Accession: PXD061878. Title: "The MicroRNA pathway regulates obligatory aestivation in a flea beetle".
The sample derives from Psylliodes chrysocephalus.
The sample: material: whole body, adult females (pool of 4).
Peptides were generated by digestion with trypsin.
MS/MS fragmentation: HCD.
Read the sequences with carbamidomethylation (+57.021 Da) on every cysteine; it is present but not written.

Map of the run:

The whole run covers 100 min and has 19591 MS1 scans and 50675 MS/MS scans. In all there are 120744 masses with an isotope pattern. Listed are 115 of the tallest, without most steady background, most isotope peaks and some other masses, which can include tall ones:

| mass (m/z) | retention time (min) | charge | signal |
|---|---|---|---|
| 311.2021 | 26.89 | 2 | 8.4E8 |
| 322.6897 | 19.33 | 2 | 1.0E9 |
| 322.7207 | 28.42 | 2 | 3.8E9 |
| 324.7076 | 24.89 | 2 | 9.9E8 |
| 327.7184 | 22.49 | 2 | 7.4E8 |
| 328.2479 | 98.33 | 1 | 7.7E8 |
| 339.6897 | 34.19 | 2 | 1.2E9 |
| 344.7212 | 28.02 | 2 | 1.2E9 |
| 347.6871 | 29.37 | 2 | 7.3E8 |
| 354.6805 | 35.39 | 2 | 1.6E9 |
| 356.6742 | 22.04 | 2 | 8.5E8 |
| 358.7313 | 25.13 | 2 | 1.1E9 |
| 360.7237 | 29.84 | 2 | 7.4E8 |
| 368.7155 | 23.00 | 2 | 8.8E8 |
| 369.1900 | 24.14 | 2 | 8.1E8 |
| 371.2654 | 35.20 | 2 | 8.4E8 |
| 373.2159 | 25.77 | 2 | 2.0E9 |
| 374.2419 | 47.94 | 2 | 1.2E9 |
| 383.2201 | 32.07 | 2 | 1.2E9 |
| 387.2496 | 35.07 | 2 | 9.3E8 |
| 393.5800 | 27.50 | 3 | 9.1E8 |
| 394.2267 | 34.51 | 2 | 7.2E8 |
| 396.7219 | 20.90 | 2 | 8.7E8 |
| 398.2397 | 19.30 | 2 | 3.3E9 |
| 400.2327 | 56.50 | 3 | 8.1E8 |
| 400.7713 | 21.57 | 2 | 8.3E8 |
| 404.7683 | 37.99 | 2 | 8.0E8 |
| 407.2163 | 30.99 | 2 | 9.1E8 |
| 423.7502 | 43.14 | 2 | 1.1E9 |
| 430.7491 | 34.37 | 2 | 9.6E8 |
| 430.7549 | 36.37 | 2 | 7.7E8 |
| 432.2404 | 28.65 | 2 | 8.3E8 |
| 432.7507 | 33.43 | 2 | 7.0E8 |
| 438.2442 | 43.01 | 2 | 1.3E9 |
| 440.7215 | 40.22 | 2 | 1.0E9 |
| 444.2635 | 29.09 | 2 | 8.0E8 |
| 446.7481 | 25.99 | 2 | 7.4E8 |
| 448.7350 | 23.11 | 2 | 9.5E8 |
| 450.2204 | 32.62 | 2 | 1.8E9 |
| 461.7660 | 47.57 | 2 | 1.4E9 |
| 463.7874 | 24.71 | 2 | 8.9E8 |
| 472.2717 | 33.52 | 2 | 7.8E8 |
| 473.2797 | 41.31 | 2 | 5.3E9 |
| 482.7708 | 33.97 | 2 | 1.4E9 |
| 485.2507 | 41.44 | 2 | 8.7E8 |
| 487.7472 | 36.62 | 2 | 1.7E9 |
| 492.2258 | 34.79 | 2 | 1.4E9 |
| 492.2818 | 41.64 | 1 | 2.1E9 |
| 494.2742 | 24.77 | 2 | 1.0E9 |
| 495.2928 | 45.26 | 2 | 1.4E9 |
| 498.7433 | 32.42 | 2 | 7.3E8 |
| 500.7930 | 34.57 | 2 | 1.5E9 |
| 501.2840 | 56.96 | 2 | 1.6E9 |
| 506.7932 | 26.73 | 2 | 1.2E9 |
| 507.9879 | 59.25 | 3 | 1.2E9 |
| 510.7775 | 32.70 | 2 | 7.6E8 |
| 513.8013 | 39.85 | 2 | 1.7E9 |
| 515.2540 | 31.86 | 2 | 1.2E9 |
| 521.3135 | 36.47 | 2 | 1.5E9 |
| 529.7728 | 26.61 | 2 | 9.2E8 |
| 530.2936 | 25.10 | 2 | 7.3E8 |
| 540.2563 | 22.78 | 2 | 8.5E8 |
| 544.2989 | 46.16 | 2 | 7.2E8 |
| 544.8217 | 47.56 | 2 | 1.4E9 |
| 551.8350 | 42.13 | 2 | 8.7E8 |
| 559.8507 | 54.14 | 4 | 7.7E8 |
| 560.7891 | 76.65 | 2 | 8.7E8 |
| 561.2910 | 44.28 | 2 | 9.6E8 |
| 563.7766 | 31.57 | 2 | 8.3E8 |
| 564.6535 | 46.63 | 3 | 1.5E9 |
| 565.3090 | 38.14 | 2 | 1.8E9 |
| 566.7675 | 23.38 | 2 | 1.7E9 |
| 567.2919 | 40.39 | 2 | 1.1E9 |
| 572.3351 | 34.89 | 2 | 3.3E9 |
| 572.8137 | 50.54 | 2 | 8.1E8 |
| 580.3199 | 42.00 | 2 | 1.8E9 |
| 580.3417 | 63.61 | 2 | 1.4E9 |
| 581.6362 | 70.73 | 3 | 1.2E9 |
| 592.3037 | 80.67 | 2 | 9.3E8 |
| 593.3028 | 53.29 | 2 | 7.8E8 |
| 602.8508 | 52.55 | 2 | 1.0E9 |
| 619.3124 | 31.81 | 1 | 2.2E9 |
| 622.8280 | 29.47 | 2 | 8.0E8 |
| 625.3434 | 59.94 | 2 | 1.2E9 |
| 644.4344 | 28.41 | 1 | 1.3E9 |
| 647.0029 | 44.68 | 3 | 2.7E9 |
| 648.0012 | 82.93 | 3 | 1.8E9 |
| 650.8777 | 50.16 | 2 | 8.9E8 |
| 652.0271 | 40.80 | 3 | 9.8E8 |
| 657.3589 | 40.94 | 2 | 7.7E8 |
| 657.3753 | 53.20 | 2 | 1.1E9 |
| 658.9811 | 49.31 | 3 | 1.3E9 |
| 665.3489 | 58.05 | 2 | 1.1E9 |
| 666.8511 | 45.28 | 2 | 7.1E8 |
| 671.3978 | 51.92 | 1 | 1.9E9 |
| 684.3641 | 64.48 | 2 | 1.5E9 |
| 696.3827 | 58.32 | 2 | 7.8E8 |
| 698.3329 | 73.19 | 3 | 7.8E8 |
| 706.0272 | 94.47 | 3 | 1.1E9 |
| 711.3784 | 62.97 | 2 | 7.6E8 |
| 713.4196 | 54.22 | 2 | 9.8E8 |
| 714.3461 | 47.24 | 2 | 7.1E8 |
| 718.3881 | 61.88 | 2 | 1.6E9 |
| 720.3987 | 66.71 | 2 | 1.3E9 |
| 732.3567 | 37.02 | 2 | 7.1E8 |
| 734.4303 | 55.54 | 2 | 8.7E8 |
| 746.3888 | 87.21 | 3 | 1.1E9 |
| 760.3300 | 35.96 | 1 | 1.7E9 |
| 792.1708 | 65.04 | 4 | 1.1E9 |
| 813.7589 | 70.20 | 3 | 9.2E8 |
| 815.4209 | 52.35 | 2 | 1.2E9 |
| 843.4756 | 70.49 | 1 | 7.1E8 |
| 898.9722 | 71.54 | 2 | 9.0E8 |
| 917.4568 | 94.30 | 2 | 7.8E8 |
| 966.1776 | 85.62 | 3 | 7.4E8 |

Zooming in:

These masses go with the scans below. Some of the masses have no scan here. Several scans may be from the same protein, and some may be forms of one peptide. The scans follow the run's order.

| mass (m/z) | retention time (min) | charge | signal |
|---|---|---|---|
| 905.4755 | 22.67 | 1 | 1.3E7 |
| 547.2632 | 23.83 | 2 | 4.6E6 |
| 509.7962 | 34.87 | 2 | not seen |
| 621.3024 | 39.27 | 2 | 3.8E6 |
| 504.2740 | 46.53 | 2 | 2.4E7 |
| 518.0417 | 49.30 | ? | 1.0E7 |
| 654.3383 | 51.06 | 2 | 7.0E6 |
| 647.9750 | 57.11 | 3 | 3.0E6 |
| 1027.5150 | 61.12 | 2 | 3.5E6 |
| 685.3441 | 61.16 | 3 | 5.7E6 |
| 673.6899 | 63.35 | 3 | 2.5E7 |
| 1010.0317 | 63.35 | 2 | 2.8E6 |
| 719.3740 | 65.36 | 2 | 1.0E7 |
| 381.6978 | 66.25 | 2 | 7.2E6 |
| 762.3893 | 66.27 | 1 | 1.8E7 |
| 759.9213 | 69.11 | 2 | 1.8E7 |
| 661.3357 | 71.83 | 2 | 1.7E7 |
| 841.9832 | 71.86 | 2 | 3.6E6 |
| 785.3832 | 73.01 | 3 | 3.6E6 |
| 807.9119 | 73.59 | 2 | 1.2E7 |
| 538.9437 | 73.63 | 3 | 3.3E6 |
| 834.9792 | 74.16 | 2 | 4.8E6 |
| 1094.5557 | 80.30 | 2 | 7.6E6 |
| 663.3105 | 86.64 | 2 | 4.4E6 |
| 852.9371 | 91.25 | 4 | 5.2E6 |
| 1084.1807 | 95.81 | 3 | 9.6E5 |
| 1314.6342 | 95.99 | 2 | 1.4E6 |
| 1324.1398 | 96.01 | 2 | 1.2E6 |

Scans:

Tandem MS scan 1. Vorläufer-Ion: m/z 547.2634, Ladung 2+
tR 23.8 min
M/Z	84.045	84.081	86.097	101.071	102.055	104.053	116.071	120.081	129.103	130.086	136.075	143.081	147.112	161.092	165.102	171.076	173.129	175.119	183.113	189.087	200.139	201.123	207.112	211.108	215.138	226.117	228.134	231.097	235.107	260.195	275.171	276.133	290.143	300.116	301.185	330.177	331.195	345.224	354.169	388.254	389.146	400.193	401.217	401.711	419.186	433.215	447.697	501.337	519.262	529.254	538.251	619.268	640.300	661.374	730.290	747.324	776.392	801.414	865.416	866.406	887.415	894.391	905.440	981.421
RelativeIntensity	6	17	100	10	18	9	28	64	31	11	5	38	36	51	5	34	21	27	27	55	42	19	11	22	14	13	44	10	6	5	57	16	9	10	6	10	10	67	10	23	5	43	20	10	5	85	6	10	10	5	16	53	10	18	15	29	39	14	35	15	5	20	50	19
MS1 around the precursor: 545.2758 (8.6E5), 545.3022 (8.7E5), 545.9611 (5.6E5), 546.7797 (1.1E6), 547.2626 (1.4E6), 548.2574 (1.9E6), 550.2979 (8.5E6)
Peptide matches:
1) STEDCLLGAK - 99%
Fragment ions: imm. E-H2O 84.045, imm. K-NH3 84.081, imm. L/I 86.097, imm. E 102.055, y1-H2O+ 129.103, y1-NH3+ 130.086, y1+ 147.112, a2+ 161.092, b2-H2O+ 171.076, b2+ 189.087, y2-H2O+ 200.139, y2-NH3+ 201.123, y3+ 275.171, b3-H2O+ 300.116, y4+ 388.254, DCL internal 389.146, y5+ 501.337, prec-H2O++ 538.251, y6+ 661.374, y7+ 776.392, y8+ 905.440

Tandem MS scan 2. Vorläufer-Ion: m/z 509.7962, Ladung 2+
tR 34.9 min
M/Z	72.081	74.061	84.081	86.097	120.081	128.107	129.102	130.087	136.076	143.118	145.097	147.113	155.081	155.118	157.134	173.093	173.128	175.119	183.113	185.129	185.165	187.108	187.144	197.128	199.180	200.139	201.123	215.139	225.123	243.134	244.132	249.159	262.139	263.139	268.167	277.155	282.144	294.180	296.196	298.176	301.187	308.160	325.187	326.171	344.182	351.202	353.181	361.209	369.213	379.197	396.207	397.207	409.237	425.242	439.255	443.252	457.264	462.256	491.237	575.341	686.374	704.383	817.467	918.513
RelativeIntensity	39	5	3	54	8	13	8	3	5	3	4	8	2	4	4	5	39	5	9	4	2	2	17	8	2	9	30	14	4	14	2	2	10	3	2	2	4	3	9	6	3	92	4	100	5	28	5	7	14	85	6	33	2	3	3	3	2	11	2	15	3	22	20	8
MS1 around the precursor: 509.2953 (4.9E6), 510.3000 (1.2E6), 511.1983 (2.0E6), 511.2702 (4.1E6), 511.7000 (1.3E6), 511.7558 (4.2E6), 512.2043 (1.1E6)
Peptide matches:
1) VTIEITVDK with an M+1 precursor - 99%
Fragment ions: imm. V 72.081, imm. T 74.061, imm. K-NH3 84.081, imm. L/I 86.097, y1-H2O+ 129.102, y1-NH3+ 130.087, y1+ 147.113, a2+ 173.128, b2-H2O+ 183.113, b2+ 201.123, y2-H2O+ 244.132, y2+ 262.139, b3-H2O+ 296.196, y3-NH3+ 344.182, y3+ 361.209, y7++ 409.237, b4-H2O+ 425.242, b4+ 443.252, TIEI internal 457.264, y4+ 462.256, y5+ 575.341, y6-H2O+ 686.374, y6+ 704.383, y7+ 817.467, y8+ 918.513

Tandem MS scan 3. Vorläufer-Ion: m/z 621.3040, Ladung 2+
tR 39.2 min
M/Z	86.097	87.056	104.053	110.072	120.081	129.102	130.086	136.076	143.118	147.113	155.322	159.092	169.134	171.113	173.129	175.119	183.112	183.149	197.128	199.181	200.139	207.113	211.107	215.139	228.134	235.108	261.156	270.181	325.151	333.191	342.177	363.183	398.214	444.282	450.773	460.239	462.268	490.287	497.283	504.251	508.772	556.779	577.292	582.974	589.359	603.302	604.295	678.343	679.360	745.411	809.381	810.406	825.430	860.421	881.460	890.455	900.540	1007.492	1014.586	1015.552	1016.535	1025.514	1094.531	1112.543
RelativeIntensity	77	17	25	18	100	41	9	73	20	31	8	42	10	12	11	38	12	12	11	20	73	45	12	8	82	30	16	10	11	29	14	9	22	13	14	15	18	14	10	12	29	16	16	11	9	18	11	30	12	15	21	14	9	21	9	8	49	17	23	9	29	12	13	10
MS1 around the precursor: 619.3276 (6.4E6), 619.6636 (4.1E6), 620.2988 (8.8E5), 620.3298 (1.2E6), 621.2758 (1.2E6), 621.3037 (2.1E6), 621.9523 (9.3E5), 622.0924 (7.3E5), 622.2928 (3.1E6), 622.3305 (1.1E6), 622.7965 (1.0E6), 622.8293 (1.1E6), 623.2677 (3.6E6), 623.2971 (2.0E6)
Peptide matches:
1) FSFDTFVHNK - 99%
Fragment ions: imm. N 87.056, imm. H 110.072, imm. F 120.081, y1-H2O+ 129.102, y1-NH3+ 130.086, y1+ 147.113, a2+ 207.113, b2+ 235.108, y2+ 261.156, y3+ 398.214, y4+ 497.283, y8++ 504.251, y7+ 860.421, y8+ 1007.492, y9+ 1094.531

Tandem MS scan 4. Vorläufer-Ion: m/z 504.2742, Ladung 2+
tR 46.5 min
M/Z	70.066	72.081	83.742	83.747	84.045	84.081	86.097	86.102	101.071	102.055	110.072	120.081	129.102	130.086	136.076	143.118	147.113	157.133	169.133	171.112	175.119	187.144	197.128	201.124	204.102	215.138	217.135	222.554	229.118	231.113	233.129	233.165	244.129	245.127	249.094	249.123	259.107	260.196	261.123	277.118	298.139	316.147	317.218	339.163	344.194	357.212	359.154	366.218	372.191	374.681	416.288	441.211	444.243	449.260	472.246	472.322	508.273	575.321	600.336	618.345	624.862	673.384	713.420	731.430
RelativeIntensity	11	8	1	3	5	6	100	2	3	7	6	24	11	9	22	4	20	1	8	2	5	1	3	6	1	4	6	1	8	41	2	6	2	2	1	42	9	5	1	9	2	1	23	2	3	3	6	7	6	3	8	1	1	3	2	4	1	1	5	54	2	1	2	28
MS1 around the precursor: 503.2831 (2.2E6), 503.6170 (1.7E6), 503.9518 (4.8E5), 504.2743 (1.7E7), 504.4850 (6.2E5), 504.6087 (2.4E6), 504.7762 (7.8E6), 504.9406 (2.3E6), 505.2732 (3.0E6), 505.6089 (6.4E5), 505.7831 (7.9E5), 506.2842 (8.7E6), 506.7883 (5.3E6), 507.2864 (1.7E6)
Peptide matches:
1) EFLDSVGLK - 99%
Fragment ions: imm. V 72.081, imm. E-H2O 84.045, imm. K-NH3 84.081, imm. L/I 86.097, a1+ 102.055, imm. F 120.081, y1-H2O+ 129.102, y1-NH3+ 130.086, GL-CO internal 143.118, y1+ 147.113, GL internal 171.112, LD-CO internal 201.124, LD internal 229.118, SVG internal 244.129, a2+ 249.123, b2-H2O+ 259.107, y2+ 260.196, b2+ 277.118, y3+ 317.218, y7-H2O++ 357.212, DSVG internal 359.154, y7++ 366.218, b3-H2O+ 372.191, y4+ 416.288, y6-H2O+ 600.336, y6+ 618.345, y7-H2O+ 713.420, y7+ 731.430

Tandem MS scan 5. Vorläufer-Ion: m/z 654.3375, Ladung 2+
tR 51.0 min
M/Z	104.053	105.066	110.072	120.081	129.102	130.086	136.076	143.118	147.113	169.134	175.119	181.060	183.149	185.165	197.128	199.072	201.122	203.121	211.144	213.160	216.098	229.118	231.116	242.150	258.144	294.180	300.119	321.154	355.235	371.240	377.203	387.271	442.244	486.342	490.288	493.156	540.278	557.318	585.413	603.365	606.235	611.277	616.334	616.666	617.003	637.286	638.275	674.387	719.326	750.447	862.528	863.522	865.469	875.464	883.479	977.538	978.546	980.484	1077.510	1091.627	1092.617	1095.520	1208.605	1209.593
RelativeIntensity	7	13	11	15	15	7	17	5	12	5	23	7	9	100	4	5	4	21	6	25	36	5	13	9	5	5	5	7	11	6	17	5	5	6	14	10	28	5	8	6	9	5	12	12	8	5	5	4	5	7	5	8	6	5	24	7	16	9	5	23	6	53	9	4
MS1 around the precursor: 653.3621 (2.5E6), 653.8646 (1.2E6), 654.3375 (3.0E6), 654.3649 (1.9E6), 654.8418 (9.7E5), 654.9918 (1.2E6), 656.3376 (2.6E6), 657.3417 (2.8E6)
Peptide matches:
1) VIDDDFILTEK - 99%
Fragment ions: imm. F 120.081, y1-H2O+ 129.102, y1-NH3+ 130.086, y1+ 147.113, a2+ 185.165, b2+ 213.160, y2-H2O+ 258.144, y3+ 377.203, y4+ 490.288, DDDF internal 493.156, y5+ 603.365, y6+ 750.447, y7+ 865.469, y8+ 980.484, y9-H2O+ 1077.510, y9+ 1095.520, y10+ 1208.605

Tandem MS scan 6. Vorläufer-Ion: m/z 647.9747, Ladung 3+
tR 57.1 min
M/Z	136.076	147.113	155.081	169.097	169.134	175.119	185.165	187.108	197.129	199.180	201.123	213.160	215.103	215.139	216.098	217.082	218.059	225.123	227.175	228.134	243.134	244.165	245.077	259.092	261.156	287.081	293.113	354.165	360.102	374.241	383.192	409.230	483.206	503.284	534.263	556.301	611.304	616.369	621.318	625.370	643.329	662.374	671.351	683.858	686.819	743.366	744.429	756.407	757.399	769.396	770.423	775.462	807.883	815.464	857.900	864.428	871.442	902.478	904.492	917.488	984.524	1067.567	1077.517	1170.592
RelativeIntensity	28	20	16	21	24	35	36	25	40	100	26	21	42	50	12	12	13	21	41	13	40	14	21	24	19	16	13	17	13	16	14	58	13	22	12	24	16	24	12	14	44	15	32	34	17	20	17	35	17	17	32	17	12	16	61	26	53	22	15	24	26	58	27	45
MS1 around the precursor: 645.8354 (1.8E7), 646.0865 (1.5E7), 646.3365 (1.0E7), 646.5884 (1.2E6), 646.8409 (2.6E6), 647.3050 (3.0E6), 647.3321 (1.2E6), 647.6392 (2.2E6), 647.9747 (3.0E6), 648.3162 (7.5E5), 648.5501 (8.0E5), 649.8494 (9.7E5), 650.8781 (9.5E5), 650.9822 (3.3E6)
Peptide matches:
1) VDEDDPVGEIDLSFPHR with an M+2 precursor - 99%
Fragment ions: y1+ 175.119, a2+ 187.108, b2+ 215.103, DED internal 360.102, PVGE internal 383.192, y3+ 409.230, y4+ 556.301, PVGEID internal 611.304, y5+ 643.329, y12++ 683.858, y6+ 756.407, y7+ 871.442, y8+ 984.524, y10+ 1170.592

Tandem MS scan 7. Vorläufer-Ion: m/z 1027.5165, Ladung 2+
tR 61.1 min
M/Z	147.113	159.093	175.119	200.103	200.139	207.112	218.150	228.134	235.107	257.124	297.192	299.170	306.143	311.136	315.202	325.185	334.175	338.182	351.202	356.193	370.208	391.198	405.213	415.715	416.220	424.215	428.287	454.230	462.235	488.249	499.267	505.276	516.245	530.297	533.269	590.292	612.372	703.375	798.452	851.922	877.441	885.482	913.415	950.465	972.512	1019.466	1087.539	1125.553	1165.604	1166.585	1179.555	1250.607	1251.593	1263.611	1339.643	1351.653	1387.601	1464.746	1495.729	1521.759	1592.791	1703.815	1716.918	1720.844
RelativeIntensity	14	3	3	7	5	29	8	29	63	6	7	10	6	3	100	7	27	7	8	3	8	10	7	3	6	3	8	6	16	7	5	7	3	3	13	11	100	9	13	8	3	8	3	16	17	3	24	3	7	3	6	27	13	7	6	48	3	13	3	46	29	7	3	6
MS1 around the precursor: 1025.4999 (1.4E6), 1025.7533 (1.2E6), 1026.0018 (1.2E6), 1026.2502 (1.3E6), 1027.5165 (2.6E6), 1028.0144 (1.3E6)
Peptide matches:
1) AYVQAGLTYDSSWPSLPAK - 99%
Fragment ions: y1+ 147.113, imm. W 159.093, QA internal 200.103, y2-H2O+ 200.139, a2+ 207.112, y2+ 218.150, VQ internal 228.134, b2+ 235.107, QAG internal 257.124, y3-H2O+ 297.192, VQA internal 299.170, y3+ 315.202, b3+ 334.175, VQAG internal 356.193, QAGL internal 370.208, YVQ internal 391.198, y4+ 428.287, b4+ 462.235, a5+ 505.276, b5-NH3+ 516.245, b5+ 533.269, b6+ 590.292, y6+ 612.372, b7+ 703.375, y7+ 798.452, y16-H2O++ 851.922, y8+ 885.482, b9-NH3+ 950.465, y9+ 972.512, y10+ 1087.539, y11+ 1250.607, y12+ 1351.653, y13+ 1464.746, y14+ 1521.759, y15+ 1592.791, y16-NH3+ 1703.815, y16+ 1720.844

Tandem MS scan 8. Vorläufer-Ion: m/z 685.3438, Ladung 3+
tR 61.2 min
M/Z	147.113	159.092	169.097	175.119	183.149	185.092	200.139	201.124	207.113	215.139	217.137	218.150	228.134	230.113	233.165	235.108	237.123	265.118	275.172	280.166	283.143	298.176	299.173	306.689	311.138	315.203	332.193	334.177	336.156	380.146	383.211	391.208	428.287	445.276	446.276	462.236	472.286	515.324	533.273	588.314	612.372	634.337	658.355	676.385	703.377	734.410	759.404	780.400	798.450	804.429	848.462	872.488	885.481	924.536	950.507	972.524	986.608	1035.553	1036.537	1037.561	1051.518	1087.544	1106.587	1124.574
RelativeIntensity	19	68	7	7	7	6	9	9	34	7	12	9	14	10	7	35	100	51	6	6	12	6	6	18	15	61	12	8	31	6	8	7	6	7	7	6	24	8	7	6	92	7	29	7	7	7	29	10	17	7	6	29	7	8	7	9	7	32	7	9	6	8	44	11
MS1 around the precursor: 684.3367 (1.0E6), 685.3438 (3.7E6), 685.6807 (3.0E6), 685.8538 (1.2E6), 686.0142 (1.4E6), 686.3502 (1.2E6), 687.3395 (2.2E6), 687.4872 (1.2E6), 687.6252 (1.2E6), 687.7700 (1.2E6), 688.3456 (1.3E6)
The same neutral mass as scan 7, in a different charge state and at about the same time. Recurring here: scan 7's y2+, y3+, y4+, y6+, y7+, y8+, y9+ and y10+.
Peptide matches:
1) AYVQAGLTYDSSWPSLPAK - 99%
Fragment ions: y1+ 147.113, imm. W 159.092, PA internal 169.097, PS internal 185.092, y2-H2O+ 200.139, y2-NH3+ 201.124, a2+ 207.113, LT internal 215.139, y2+ 218.150, VQ internal 228.134, b2+ 235.108, TY-CO internal 237.123, TY internal 265.118, y3-NH3+ 298.176, VQA internal 299.173, y6++ 306.689, y3+ 315.203, b3+ 334.177, TYD internal 380.146, y4+ 428.287, b4+ 462.236, y5+ 515.324, b5+ 533.273, y6+ 612.372, b7+ 703.377, y7+ 798.450, b8+ 804.429, y8+ 885.481, y9+ 972.524, y10+ 1087.544

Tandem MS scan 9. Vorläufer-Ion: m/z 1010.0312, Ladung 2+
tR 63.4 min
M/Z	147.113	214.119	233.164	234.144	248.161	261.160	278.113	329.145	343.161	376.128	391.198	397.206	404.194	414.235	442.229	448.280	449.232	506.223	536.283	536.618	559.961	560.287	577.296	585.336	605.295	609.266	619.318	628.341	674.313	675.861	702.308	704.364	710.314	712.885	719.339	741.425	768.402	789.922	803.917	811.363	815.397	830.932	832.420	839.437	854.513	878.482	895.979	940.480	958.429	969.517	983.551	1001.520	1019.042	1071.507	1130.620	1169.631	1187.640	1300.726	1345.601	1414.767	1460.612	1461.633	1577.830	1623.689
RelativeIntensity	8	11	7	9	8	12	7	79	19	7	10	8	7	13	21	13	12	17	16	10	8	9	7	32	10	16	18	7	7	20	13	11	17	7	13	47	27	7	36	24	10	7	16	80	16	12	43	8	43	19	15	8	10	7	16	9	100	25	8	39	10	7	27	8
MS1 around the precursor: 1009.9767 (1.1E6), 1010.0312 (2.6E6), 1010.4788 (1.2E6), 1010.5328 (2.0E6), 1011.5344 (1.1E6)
Peptide matches:
1) VNDLYNIGFEIGVHSITK - 99%
Fragment ions: y1+ 147.113, b2+ 214.119, y2+ 248.161, YN internal 278.113, b3+ 329.145, NDL internal 343.161, LYN internal 391.198, a4+ 414.235, b4+ 442.229, y4+ 448.280, NDLY internal 506.223, a5+ 577.296, y5+ 585.336, b5+ 605.295, b6-NH3+ 702.308, b6+ 719.339, y7+ 741.425, b7-NH3+ 815.397, b7+ 832.420, y8+ 854.513, y9+ 983.551, prec-NH3++ 1001.520, y10+ 1130.620, y11-H2O+ 1169.631, y11+ 1187.640, y12+ 1300.726, y13+ 1414.767, y14+ 1577.830

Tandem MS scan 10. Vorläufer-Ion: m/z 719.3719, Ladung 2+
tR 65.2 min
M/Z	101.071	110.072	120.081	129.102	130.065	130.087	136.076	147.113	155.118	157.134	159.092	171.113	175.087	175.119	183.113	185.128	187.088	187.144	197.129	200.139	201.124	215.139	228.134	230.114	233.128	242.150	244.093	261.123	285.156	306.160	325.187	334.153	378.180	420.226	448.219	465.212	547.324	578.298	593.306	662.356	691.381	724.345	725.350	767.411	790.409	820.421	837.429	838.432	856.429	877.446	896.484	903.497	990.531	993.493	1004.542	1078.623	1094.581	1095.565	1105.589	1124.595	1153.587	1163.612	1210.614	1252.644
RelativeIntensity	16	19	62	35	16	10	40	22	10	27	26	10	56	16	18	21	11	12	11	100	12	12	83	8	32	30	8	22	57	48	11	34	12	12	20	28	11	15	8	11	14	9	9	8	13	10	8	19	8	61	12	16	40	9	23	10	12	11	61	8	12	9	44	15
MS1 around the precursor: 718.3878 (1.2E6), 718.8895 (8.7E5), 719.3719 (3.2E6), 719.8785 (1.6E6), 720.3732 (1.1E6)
Peptide matches:
1) NLGYIGELLSCAK - 99%
Fragment ions: y1-H2O+ 129.102, y1-NH3+ 130.087, imm. Y 136.076, y1+ 147.113, LG internal 171.113, a2+ 200.139, y2-NH3+ 201.124, b2+ 228.134, b3+ 285.156, y3+ 378.180, a4+ 420.226, b4+ 448.219, y4+ 465.212, y5+ 578.298, y12++ 662.356, y6+ 691.381, y7+ 820.421, y8+ 877.446, y9+ 990.531, y10+ 1153.587, y11+ 1210.614

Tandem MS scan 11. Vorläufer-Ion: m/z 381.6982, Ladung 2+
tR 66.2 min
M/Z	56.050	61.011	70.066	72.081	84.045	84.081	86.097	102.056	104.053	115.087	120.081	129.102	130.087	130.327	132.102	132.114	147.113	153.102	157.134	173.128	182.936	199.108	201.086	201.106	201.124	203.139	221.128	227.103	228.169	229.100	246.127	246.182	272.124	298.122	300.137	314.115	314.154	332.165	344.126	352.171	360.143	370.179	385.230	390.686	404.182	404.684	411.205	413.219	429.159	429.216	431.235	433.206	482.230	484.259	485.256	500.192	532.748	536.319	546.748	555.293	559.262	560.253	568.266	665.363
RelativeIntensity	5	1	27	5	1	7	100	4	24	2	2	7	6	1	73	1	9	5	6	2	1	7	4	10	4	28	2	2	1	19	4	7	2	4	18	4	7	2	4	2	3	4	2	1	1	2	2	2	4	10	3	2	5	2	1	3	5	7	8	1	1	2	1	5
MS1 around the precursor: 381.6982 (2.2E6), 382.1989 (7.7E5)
Peptide matches:
1) LSMPMAL - 95%
Fragment ions: imm. P 70.066, imm. L/I 86.097, imm. M 104.053, y1+ 132.102, a2+ 173.128, MP-CO internal 201.106, b2+ 201.124, y2+ 203.139, MP internal 229.100, PMA internal 300.137, b3-H2O+ 314.154, b3+ 332.165, MPM internal 360.143, b4-H2O+ 411.205, y4-H2O+ 413.219, b4+ 429.216, y4+ 431.235, b5+ 560.253

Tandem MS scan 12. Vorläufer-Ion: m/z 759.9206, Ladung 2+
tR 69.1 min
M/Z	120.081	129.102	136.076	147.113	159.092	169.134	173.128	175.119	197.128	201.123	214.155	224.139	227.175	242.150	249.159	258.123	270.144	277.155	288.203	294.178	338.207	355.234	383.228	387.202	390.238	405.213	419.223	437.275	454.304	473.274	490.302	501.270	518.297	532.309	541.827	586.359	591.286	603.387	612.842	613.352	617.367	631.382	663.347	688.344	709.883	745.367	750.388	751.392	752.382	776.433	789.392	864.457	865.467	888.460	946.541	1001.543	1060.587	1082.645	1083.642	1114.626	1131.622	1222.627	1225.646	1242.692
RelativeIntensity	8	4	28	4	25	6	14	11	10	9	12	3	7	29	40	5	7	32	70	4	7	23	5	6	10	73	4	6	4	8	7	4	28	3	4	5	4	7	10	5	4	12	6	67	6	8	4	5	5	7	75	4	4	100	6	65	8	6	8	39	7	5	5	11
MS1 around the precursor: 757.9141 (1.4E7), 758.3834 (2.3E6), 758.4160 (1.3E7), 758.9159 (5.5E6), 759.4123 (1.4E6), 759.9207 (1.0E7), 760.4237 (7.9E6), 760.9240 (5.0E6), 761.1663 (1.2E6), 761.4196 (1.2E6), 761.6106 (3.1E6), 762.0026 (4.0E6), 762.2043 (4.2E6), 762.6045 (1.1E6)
Peptide matches:
1) YLQLLVTPGMDIR - 99%
Fragment ions: imm. Y 136.076, VT-CO internal 173.128, y1+ 175.119, VT internal 201.123, LQ-CO internal 214.155, LL internal 227.175, LQ internal 242.150, a2+ 249.159, b2+ 277.155, y2+ 288.203, LQL internal 355.234, b3-H2O+ 387.202, b3+ 405.213, QLLV internal 454.304, a4+ 490.302, y9++ 501.270, b4+ 518.297, y5+ 591.286, a5+ 603.387, y11-H2O++ 612.842, b5+ 631.382, y6+ 688.344, y7+ 789.392, y8+ 888.460, y9+ 1001.543, y10+ 1114.626, y11+ 1242.692

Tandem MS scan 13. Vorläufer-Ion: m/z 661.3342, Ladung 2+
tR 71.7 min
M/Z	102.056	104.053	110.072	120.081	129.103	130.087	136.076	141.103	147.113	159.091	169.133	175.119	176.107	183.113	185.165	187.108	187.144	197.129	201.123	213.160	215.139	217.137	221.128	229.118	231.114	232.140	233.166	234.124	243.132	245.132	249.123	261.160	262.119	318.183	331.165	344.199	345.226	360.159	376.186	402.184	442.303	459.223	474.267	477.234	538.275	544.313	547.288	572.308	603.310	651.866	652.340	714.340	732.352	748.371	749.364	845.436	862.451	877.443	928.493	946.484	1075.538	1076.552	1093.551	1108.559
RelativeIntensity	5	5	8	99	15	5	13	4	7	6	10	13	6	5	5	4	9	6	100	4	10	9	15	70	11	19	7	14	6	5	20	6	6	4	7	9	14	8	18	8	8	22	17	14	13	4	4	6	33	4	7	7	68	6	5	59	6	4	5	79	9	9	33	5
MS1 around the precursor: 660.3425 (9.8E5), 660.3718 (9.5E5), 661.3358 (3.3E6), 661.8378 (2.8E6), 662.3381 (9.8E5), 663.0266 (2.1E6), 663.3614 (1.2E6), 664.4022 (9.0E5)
Peptide matches:
1) DLFTLEEEIGR - 99%
Fragment ions: imm. E 102.056, imm. F 120.081, y1+ 175.119, TL-CO internal 187.144, TL-H2O internal 197.129, a2+ 201.123, TL internal 215.139, FT-CO internal 221.128, b2+ 229.118, FT-H2O internal 231.114, y2+ 232.140, LF-CO internal 233.166, LE internal 243.132, FT internal 249.123, LF internal 261.160, y3+ 345.226, b3+ 376.186, b4-H2O+ 459.223, y4+ 474.267, b4+ 477.234, y9-H2O++ 538.275, b5-H2O+ 572.308, y5+ 603.310, y6-H2O+ 714.340, y6+ 732.352, y7+ 845.436, y8+ 946.484, y9-H2O+ 1075.538, y9+ 1093.551

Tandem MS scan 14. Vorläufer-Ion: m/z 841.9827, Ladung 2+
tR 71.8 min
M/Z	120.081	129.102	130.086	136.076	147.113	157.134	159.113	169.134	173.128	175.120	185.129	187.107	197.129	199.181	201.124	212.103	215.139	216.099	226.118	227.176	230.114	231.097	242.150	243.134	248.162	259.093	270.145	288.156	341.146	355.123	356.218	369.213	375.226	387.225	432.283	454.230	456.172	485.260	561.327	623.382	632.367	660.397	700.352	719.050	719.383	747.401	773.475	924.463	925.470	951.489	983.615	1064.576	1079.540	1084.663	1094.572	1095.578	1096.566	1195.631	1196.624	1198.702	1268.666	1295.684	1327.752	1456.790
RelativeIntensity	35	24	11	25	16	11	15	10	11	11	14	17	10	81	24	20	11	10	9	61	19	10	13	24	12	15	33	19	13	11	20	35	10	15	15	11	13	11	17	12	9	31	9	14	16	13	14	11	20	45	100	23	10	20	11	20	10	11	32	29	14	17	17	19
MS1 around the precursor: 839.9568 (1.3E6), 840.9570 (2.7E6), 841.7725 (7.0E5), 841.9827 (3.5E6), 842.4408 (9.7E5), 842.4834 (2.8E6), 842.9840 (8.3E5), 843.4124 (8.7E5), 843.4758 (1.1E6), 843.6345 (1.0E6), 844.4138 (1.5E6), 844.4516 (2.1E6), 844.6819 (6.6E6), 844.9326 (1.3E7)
Peptide matches: no confident match

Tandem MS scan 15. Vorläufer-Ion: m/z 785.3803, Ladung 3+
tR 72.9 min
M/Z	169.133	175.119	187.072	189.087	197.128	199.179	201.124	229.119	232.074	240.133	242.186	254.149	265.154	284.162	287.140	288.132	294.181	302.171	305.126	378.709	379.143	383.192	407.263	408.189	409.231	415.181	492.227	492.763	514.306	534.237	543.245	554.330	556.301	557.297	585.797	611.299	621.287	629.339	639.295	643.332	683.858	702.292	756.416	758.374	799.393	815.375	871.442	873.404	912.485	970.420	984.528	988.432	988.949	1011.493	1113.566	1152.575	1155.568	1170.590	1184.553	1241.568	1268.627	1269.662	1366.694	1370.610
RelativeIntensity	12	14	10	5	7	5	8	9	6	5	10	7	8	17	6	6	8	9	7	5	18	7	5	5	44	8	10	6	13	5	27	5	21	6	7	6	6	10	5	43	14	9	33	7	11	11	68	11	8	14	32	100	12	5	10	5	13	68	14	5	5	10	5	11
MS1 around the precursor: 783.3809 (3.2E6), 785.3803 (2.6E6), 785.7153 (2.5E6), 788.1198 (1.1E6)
Peptide matches:
1) [+42.0106]-MIKVDEDDPVGEIDLSFPHR - 99%
Fragment ions: PV-CO internal 169.133, y1+ 175.119, GE internal 187.072, PV internal 197.128, LS internal 201.124, ID internal 229.119, IK internal 242.186, PVG internal 254.149, b2+ 287.140, y6++ 378.709, PVGE internal 383.192, y3+ 409.231, GEID internal 415.181, y8++ 492.763, b4+ 514.306, b9-H2O++ 534.237, b9++ 543.245, y4+ 556.301, y9++ 557.297, y10++ 585.797, PVGEID internal 611.299, b11++ 621.287, b5+ 629.339, y5+ 643.332, y12++ 683.858, y6+ 756.416, b6+ 758.374, y7+ 871.442, b7+ 873.404, b8-H2O+ 970.420, y8+ 984.528, b8+ 988.432, y9+ 1113.566, y10-H2O+ 1152.575, y10+ 1170.590, b10+ 1184.553, b11+ 1241.568, y11+ 1269.662, y12+ 1366.694, b12+ 1370.610

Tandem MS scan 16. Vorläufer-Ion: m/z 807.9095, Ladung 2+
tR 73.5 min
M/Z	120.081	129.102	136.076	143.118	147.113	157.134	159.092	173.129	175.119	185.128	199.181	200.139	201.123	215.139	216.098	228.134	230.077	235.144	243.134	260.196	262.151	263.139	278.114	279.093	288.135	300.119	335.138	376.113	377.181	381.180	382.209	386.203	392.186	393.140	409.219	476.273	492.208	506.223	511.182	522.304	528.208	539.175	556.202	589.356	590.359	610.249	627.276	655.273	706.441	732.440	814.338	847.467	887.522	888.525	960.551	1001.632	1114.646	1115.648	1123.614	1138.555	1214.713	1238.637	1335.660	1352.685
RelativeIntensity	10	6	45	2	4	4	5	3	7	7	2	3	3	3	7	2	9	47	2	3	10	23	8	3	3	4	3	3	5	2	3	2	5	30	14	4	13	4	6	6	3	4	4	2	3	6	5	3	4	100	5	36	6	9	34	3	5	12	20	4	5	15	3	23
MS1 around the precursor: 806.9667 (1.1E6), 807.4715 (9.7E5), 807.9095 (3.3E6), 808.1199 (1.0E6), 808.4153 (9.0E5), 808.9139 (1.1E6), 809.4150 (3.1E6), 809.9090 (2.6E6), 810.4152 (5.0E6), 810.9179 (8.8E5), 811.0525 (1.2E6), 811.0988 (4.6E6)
Peptide matches:
1) VYNDYLDPLLFSR - 99%
Fragment ions: imm. F 120.081, imm. Y 136.076, y1+ 175.119, ND internal 230.077, a2+ 235.144, y2+ 262.151, b2+ 263.139, YN internal 278.114, b3+ 377.181, YND internal 393.140, y3+ 409.219, b4+ 492.208, NDYL internal 506.223, y4+ 522.304, YNDY internal 556.202, a5+ 627.276, b5+ 655.273, y6+ 732.440, y7+ 847.467, y8+ 960.551, y9+ 1123.614, y10+ 1238.637, b11-H2O+ 1335.660, y11+ 1352.685

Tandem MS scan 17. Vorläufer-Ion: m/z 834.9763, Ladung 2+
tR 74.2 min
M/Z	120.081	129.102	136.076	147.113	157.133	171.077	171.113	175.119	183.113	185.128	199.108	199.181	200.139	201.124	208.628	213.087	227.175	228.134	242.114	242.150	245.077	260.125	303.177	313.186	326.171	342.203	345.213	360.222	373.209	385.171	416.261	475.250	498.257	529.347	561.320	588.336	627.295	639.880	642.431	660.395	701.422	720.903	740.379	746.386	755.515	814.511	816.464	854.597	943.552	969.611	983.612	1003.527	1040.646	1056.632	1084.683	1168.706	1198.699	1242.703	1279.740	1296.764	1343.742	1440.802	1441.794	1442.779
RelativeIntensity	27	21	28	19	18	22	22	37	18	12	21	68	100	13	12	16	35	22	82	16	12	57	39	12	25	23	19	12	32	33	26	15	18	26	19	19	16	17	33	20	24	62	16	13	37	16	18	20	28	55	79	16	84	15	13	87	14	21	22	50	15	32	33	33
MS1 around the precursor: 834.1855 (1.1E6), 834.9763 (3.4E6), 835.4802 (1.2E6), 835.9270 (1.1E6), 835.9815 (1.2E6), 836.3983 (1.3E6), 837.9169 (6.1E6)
Peptide matches:
1) LLDENTPLIVEALTK - 99%
Fragment ions: y1-H2O+ 129.102, y1+ 147.113, a2+ 199.181, b2+ 227.175, b3+ 342.203, y5+ 561.320, y6+ 660.395, y9+ 983.612, y11+ 1198.699, y13+ 1442.779

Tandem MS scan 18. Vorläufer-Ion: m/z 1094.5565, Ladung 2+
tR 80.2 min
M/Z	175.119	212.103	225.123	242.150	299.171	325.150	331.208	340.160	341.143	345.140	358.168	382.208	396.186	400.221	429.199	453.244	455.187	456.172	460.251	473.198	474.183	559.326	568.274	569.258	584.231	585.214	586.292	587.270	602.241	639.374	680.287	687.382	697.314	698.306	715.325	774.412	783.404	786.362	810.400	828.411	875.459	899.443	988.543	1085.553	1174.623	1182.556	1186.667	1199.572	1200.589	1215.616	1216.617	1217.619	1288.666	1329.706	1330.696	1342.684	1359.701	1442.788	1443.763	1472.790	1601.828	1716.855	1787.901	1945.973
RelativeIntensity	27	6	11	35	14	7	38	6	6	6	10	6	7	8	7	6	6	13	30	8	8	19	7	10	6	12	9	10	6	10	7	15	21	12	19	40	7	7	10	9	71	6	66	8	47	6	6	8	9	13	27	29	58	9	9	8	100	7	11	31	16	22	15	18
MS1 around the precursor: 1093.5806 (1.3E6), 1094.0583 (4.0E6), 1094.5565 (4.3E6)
Peptide matches:
1) IQGTADEIANWLTSQVEGVR with an M+1 precursor - 99%
Fragment ions: y1+ 175.119, b2-NH3+ 225.123, b2+ 242.150, b3+ 299.171, y3+ 331.208, GTAD internal 345.140, b4-H2O+ 382.208, b4+ 400.221, ADEI internal 429.199, b5-H2O+ 453.244, y4+ 460.251, y5+ 559.326, b6-H2O+ 568.274, b6-NH3+ 569.258, y6+ 687.382, b7-H2O+ 697.314, b7-NH3+ 698.306, b7+ 715.325, y7+ 774.412, b8-H2O+ 810.400, b8+ 828.411, y8+ 875.459, b9+ 899.443, y9+ 988.543, prec-NH3++ 1085.553, y10+ 1174.623, b11+ 1199.572, y11+ 1288.666, y12-NH3+ 1342.684, y12+ 1359.701, y13+ 1472.790, y14+ 1601.828, y15+ 1716.855, y16+ 1787.901, y18+ 1945.973

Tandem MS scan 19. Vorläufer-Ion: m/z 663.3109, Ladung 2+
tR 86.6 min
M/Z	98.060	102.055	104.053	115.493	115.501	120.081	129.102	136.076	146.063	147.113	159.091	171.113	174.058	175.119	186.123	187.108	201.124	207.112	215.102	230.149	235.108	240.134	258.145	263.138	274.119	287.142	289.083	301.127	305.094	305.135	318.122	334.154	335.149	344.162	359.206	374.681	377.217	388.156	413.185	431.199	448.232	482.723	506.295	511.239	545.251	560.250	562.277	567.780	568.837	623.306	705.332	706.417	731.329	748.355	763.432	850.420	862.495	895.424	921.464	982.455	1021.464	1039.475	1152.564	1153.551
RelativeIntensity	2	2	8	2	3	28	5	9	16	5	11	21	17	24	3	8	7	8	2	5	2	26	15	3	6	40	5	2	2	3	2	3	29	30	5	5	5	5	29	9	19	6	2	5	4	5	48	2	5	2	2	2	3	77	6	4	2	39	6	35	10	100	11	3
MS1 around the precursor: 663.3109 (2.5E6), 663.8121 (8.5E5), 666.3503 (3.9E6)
Peptide matches:
1) [+42.0106]-MIGSFWNLCR - 99%
Fragment ions: imm. M 104.053, imm. F 120.081, a1+ 146.063, imm. W 159.091, IG internal 171.113, b1+ 174.058, y1+ 175.119, SF-CO internal 207.112, SF internal 235.108, IGS-H2O internal 240.134, IGS internal 258.145, b2+ 287.142, WN internal 301.127, y2-NH3+ 318.122, FW internal 334.154, y2+ 335.149, b3+ 344.162, y5++ 374.681, b4-H2O+ 413.185, b4+ 431.199, y3+ 448.232, y7-H2O++ 482.723, y8-H2O++ 511.239, y4-NH3+ 545.251, b5-H2O+ 560.250, y4+ 562.277, y9-H2O++ 567.780, y5-NH3+ 731.329, y5+ 748.355, y6+ 895.424, y7+ 982.455, y8-H2O+ 1021.464, y8+ 1039.475, y9+ 1152.564

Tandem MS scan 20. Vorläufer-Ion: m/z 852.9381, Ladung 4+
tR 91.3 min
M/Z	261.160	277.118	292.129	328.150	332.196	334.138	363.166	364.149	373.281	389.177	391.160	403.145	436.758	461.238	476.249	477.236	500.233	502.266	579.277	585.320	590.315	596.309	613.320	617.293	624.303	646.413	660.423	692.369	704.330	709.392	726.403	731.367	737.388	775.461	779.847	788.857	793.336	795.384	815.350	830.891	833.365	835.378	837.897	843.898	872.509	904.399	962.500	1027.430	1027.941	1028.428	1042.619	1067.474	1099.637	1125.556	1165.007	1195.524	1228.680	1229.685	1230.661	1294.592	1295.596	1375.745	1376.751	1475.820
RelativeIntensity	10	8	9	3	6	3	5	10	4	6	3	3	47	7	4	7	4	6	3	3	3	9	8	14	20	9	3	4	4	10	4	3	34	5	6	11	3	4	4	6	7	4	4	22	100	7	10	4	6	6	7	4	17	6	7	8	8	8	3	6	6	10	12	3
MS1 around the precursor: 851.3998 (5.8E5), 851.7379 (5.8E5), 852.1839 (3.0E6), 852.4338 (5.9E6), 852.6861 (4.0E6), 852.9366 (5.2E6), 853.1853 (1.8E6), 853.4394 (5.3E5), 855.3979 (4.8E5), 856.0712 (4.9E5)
Peptide matches:
1) FLAEYIPQYLDSEAYQVFEGGIPETTALLK with an M+3 precursor - 98%
Fragment ions: b2+ 261.160, FE internal 277.118, QY internal 292.129, PET internal 328.150, b3+ 332.196, FEG internal 334.138, AYQ internal 363.166, AEY internal 364.149, y3+ 373.281, FEGG internal 391.160, DSEA internal 403.145, y8++ 436.758, b4+ 461.238, LAEY internal 477.236, PETTA internal 500.233, YIPQ internal 502.266, a5+ 596.309, PETTAL internal 613.320, PQYLD internal 617.293, b5+ 624.303, y6+ 646.413, PQYLDS internal 704.330, a6+ 709.392, b6+ 737.388, y7+ 775.461, y8+ 872.509, b8+ 962.500, y10+ 1042.619, y11+ 1099.637, b9+ 1125.556, y12+ 1228.680, y12+ M+1 1229.685, y13+ 1375.745, y13+ M+1 1376.751

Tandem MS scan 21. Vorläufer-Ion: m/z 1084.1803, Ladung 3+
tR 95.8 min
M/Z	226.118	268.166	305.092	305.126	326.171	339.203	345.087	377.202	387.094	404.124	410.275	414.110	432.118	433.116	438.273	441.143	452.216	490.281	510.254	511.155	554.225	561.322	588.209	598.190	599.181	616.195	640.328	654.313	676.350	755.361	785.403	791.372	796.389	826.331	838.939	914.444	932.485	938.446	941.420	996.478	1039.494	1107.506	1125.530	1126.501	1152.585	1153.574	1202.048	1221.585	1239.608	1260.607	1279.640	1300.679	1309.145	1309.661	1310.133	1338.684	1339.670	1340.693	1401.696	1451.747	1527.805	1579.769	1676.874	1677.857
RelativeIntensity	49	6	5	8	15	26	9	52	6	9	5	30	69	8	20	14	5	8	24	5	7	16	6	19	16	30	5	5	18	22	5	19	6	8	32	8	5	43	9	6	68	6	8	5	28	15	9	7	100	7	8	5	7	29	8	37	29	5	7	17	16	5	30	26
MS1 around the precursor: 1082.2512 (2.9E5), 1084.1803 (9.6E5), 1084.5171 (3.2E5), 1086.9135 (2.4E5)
Peptide matches:
1) CSNSPSPLDGSLGDWPQLVSLTFDDAITEK with an M+1 precursor - 55%
2) CSN[+0.9840]SPSPLDGSLGDWPQLVSLTFDDAITEK - 35%
Either deamidation, or the instrument picked a heavier isotope.
Fragment ions for the first candidate: PQ internal 226.118, PLD internal 326.171, PQL internal 339.203, b3-NH3+ 345.087, y3+ 377.202, b4-NH3+ 432.118, PQLV internal 438.273, y4+ 490.281, PSPLD internal 510.254, y5+ 561.322, b6-NH3+ 616.195, y6+ 676.350, y7+ 791.372, b8-NH3+ 826.331, y15++ 838.939, y8+ 938.446, y9+ 1039.494, y10+ 1152.585, y11-H2O+ 1221.585, y11+ 1239.608, y23++ 1260.607, y24++ 1309.145, y12+ 1338.684, y13+ 1451.747, y15+ 1676.874

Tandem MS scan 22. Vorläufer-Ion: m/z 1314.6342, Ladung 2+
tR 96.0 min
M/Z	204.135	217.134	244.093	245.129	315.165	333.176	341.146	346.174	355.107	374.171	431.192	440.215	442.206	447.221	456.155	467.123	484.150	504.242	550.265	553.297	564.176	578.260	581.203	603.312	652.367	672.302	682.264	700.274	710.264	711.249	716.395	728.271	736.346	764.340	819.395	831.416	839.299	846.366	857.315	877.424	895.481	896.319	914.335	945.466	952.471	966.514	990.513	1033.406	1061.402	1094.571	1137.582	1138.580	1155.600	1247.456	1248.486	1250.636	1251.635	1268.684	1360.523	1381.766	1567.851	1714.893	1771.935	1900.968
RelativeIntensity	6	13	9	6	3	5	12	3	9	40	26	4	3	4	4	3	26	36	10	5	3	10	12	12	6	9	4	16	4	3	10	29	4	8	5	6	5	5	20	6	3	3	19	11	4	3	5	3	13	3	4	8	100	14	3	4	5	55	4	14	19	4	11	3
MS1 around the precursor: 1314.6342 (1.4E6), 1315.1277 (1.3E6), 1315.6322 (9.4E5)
Peptide matches:
1) CPN[-17.0265]EPFEGFWILPINDLVGNEGK - 40%
2) something unlisted - 60%
Fragment ions: y2+ 204.135, PF-CO internal 217.134, NE internal 244.093, PF internal 245.129, y3-H2O+ 315.165, y3+ 333.176, b3+ 355.107, EPF internal 374.171, PFEG internal 431.192, PIND internal 440.215, y4+ 447.221, a4+ 456.155, b4-NH3+ 467.123, b4+ 484.150, y5+ 504.242, PINDL internal 553.297, b5-NH3+ 564.176, PFEGF internal 578.260, b5+ 581.203, y6+ 603.312, PINDLV internal 652.367, a6+ 700.274, b6-H2O+ 710.264, b6-NH3+ 711.249, y7+ 716.395, b6+ 728.271, PFEGFW internal 764.340, y8+ 831.416, b7-H2O+ 839.299, b7+ 857.315, b8-H2O+ 896.319, b8+ 914.335, y9+ 945.466, a9+ 1033.406, b9+ 1061.402, y20++ 1137.582, y11-NH3+ 1138.580, y11+ 1155.600, y12+ 1268.684, y13+ 1381.766, y14+ 1567.851, y16+ 1771.935, y17+ 1900.968

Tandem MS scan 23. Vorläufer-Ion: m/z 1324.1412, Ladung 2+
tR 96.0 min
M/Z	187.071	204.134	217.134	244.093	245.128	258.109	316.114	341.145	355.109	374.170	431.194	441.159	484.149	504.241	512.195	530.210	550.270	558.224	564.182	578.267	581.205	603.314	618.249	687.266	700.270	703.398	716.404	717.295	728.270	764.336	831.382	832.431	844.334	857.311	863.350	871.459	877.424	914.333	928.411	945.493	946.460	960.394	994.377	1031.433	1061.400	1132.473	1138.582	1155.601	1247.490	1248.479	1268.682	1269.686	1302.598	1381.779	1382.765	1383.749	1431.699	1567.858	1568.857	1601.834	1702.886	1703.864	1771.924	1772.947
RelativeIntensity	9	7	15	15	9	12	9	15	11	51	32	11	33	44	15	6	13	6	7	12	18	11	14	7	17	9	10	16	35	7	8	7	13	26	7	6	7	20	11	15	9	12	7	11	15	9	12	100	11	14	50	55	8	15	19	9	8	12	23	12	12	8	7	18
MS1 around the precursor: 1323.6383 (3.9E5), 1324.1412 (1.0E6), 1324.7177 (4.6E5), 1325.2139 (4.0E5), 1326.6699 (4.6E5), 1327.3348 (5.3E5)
Peptide matches:
1) CPNEPFEGFWILPINDLVGNEGK with an M+2 precursor - 90%
Fragment ions: EG internal 187.071, y2+ 204.134, PF-CO internal 217.134, NE internal 244.093, PF internal 245.128, PNE internal 341.145, b3-NH3+ 355.109, EPF internal 374.170, PFEG internal 431.194, b4-NH3+ 484.149, y5+ 504.241, b5-NH3+ 581.205, y6+ 603.314, y7+ 716.404, b6-NH3+ 728.270, PFEGFW internal 764.336, b7-NH3+ 857.311, b8-NH3+ 914.333, b9-NH3+ 1061.400, y11-NH3+ 1138.582, y11+ 1155.601, b10-NH3+ 1247.490, y12+ 1268.682, y12+ M+1 1269.686, y13+ 1381.779, y14+ 1567.858, y14+ M+1 1568.857, y16+ 1771.924

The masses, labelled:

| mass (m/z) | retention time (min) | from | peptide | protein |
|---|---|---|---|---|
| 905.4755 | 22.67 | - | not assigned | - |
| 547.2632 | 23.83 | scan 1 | STEDCLLGAK | NodB homology domain-containing protein (A0A9P0G6C4) |
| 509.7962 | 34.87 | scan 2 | VTIEITVDK with an M+1 precursor | Thymidylate synthase (A0A9P0GDT3) |
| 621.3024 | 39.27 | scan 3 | FSFDTFVHNK | Aldehyde dehydrogenase (A0A9P0CL74) |
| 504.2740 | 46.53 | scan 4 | EFLDSVGLK | Thymidylate synthase (A0A9P0GDT3) |
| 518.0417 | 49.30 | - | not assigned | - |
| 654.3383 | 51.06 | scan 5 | VIDDDFILTEK | Protein kinase domain-containing protein (A0A9P0G3C9) |
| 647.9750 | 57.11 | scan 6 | VDEDDPVGEIDLSFPHR with an M+2 precursor | Protein kinase domain-containing protein (A0A9P0G3C9) |
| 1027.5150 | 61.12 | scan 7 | AYVQAGLTYDSSWPSLPAK | NodB homology domain-containing protein (A0A9P0G6C4) |
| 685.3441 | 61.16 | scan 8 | AYVQAGLTYDSSWPSLPAK | NodB homology domain-containing protein (A0A9P0G6C4) |
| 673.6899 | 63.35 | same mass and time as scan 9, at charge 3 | VNDLYNIGFEIGVHSITK | NodB homology domain-containing protein (A0A9P0G6C4) |
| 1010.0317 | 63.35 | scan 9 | VNDLYNIGFEIGVHSITK | NodB homology domain-containing protein (A0A9P0G6C4) |
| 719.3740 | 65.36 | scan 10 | NLGYIGELLSCAK | Aldehyde dehydrogenase (A0A9P0CL74) |
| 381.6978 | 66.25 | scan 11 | LSMPMAL | Thymidylate synthase (A0A9P0GDT3) |
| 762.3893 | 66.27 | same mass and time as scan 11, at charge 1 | LSMPMAL | Thymidylate synthase (A0A9P0GDT3) |
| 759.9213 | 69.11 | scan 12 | YLQLLVTPGMDIR | Aldehyde dehydrogenase (A0A9P0CL74) |
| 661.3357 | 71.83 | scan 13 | DLFTLEEEIGR | Protein kinase domain-containing protein (A0A9P0G3C9) |
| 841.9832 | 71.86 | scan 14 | not assigned | - |
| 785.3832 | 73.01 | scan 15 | [+42.0106]-MIKVDEDDPVGEIDLSFPHR | Protein kinase domain-containing protein (A0A9P0G3C9) |
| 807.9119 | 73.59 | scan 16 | VYNDYLDPLLFSR | NodB homology domain-containing protein (A0A9P0G6C4) |
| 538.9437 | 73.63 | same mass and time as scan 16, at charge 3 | VYNDYLDPLLFSR | NodB homology domain-containing protein (A0A9P0G6C4) |
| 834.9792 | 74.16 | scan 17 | LLDENTPLIVEALTK | Aldehyde dehydrogenase (A0A9P0CL74) |
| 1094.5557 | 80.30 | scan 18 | IQGTADEIANWLTSQVEGVR with an M+1 precursor | NodB homology domain-containing protein (A0A9P0G6C4) |
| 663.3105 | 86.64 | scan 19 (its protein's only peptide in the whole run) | [+42.0106]-MIGSFWNLCR | Nuclear protein MDM1 (A0A9P0GA86) (rests on one peptide) |
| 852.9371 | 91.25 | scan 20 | FLAEYIPQYLDSEAYQVFEGGIPETTALLK with an M+3 precursor | Aldehyde dehydrogenase (A0A9P0CL74) |
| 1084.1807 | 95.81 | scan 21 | CSNSPSPLDGSLGDWPQLVSLTFDDAITEK with an M+1 precursor (uncertain) | NodB homology domain-containing protein (A0A9P0G6C4) |
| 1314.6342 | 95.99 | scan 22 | CPN[-17.0265]EPFEGFWILPINDLVGNEGK (only a guess) | NodB homology domain-containing protein (A0A9P0G6C4), if the peptide is right |
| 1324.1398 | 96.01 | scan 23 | CPNEPFEGFWILPINDLVGNEGK with an M+2 precursor | NodB homology domain-containing protein (A0A9P0G6C4) |

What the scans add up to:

- Scans 1, 7, 8, 9, 16, 18, 21 and 23: 7 peptides of NodB homology domain-containing protein (PSYICH_LOCUS761, A0A9P0G6C4). These scans cover residues 36-78, 102-119, 174-192, 203-235 and 245-264 of its 371 residues. Scan 22 may belong here too.
- Scans 2, 4 and 11: 3 peptides of Thymidylate synthase (PSYICH_LOCUS6536, A0A9P0GDT3). These scans cover residues 69-77, 188-196 and 379-385 of its 385 residues.
- Scans 3, 10, 12, 17 and 20: 5 peptides of Aldehyde dehydrogenase (PSYICH_LOCUS2179, A0A9P0CL74). These scans cover residues 38-52, 151-180, 419-428, 434-446 and 457-469 of its 498 residues.
- Scans 5, 6, 13 and 15: 4 peptides of Protein kinase domain-containing protein (PSYICH_LOCUS1659, A0A9P0G3C9). These scans cover residues 1-20, 32-42 and 120-130 of its 596 residues.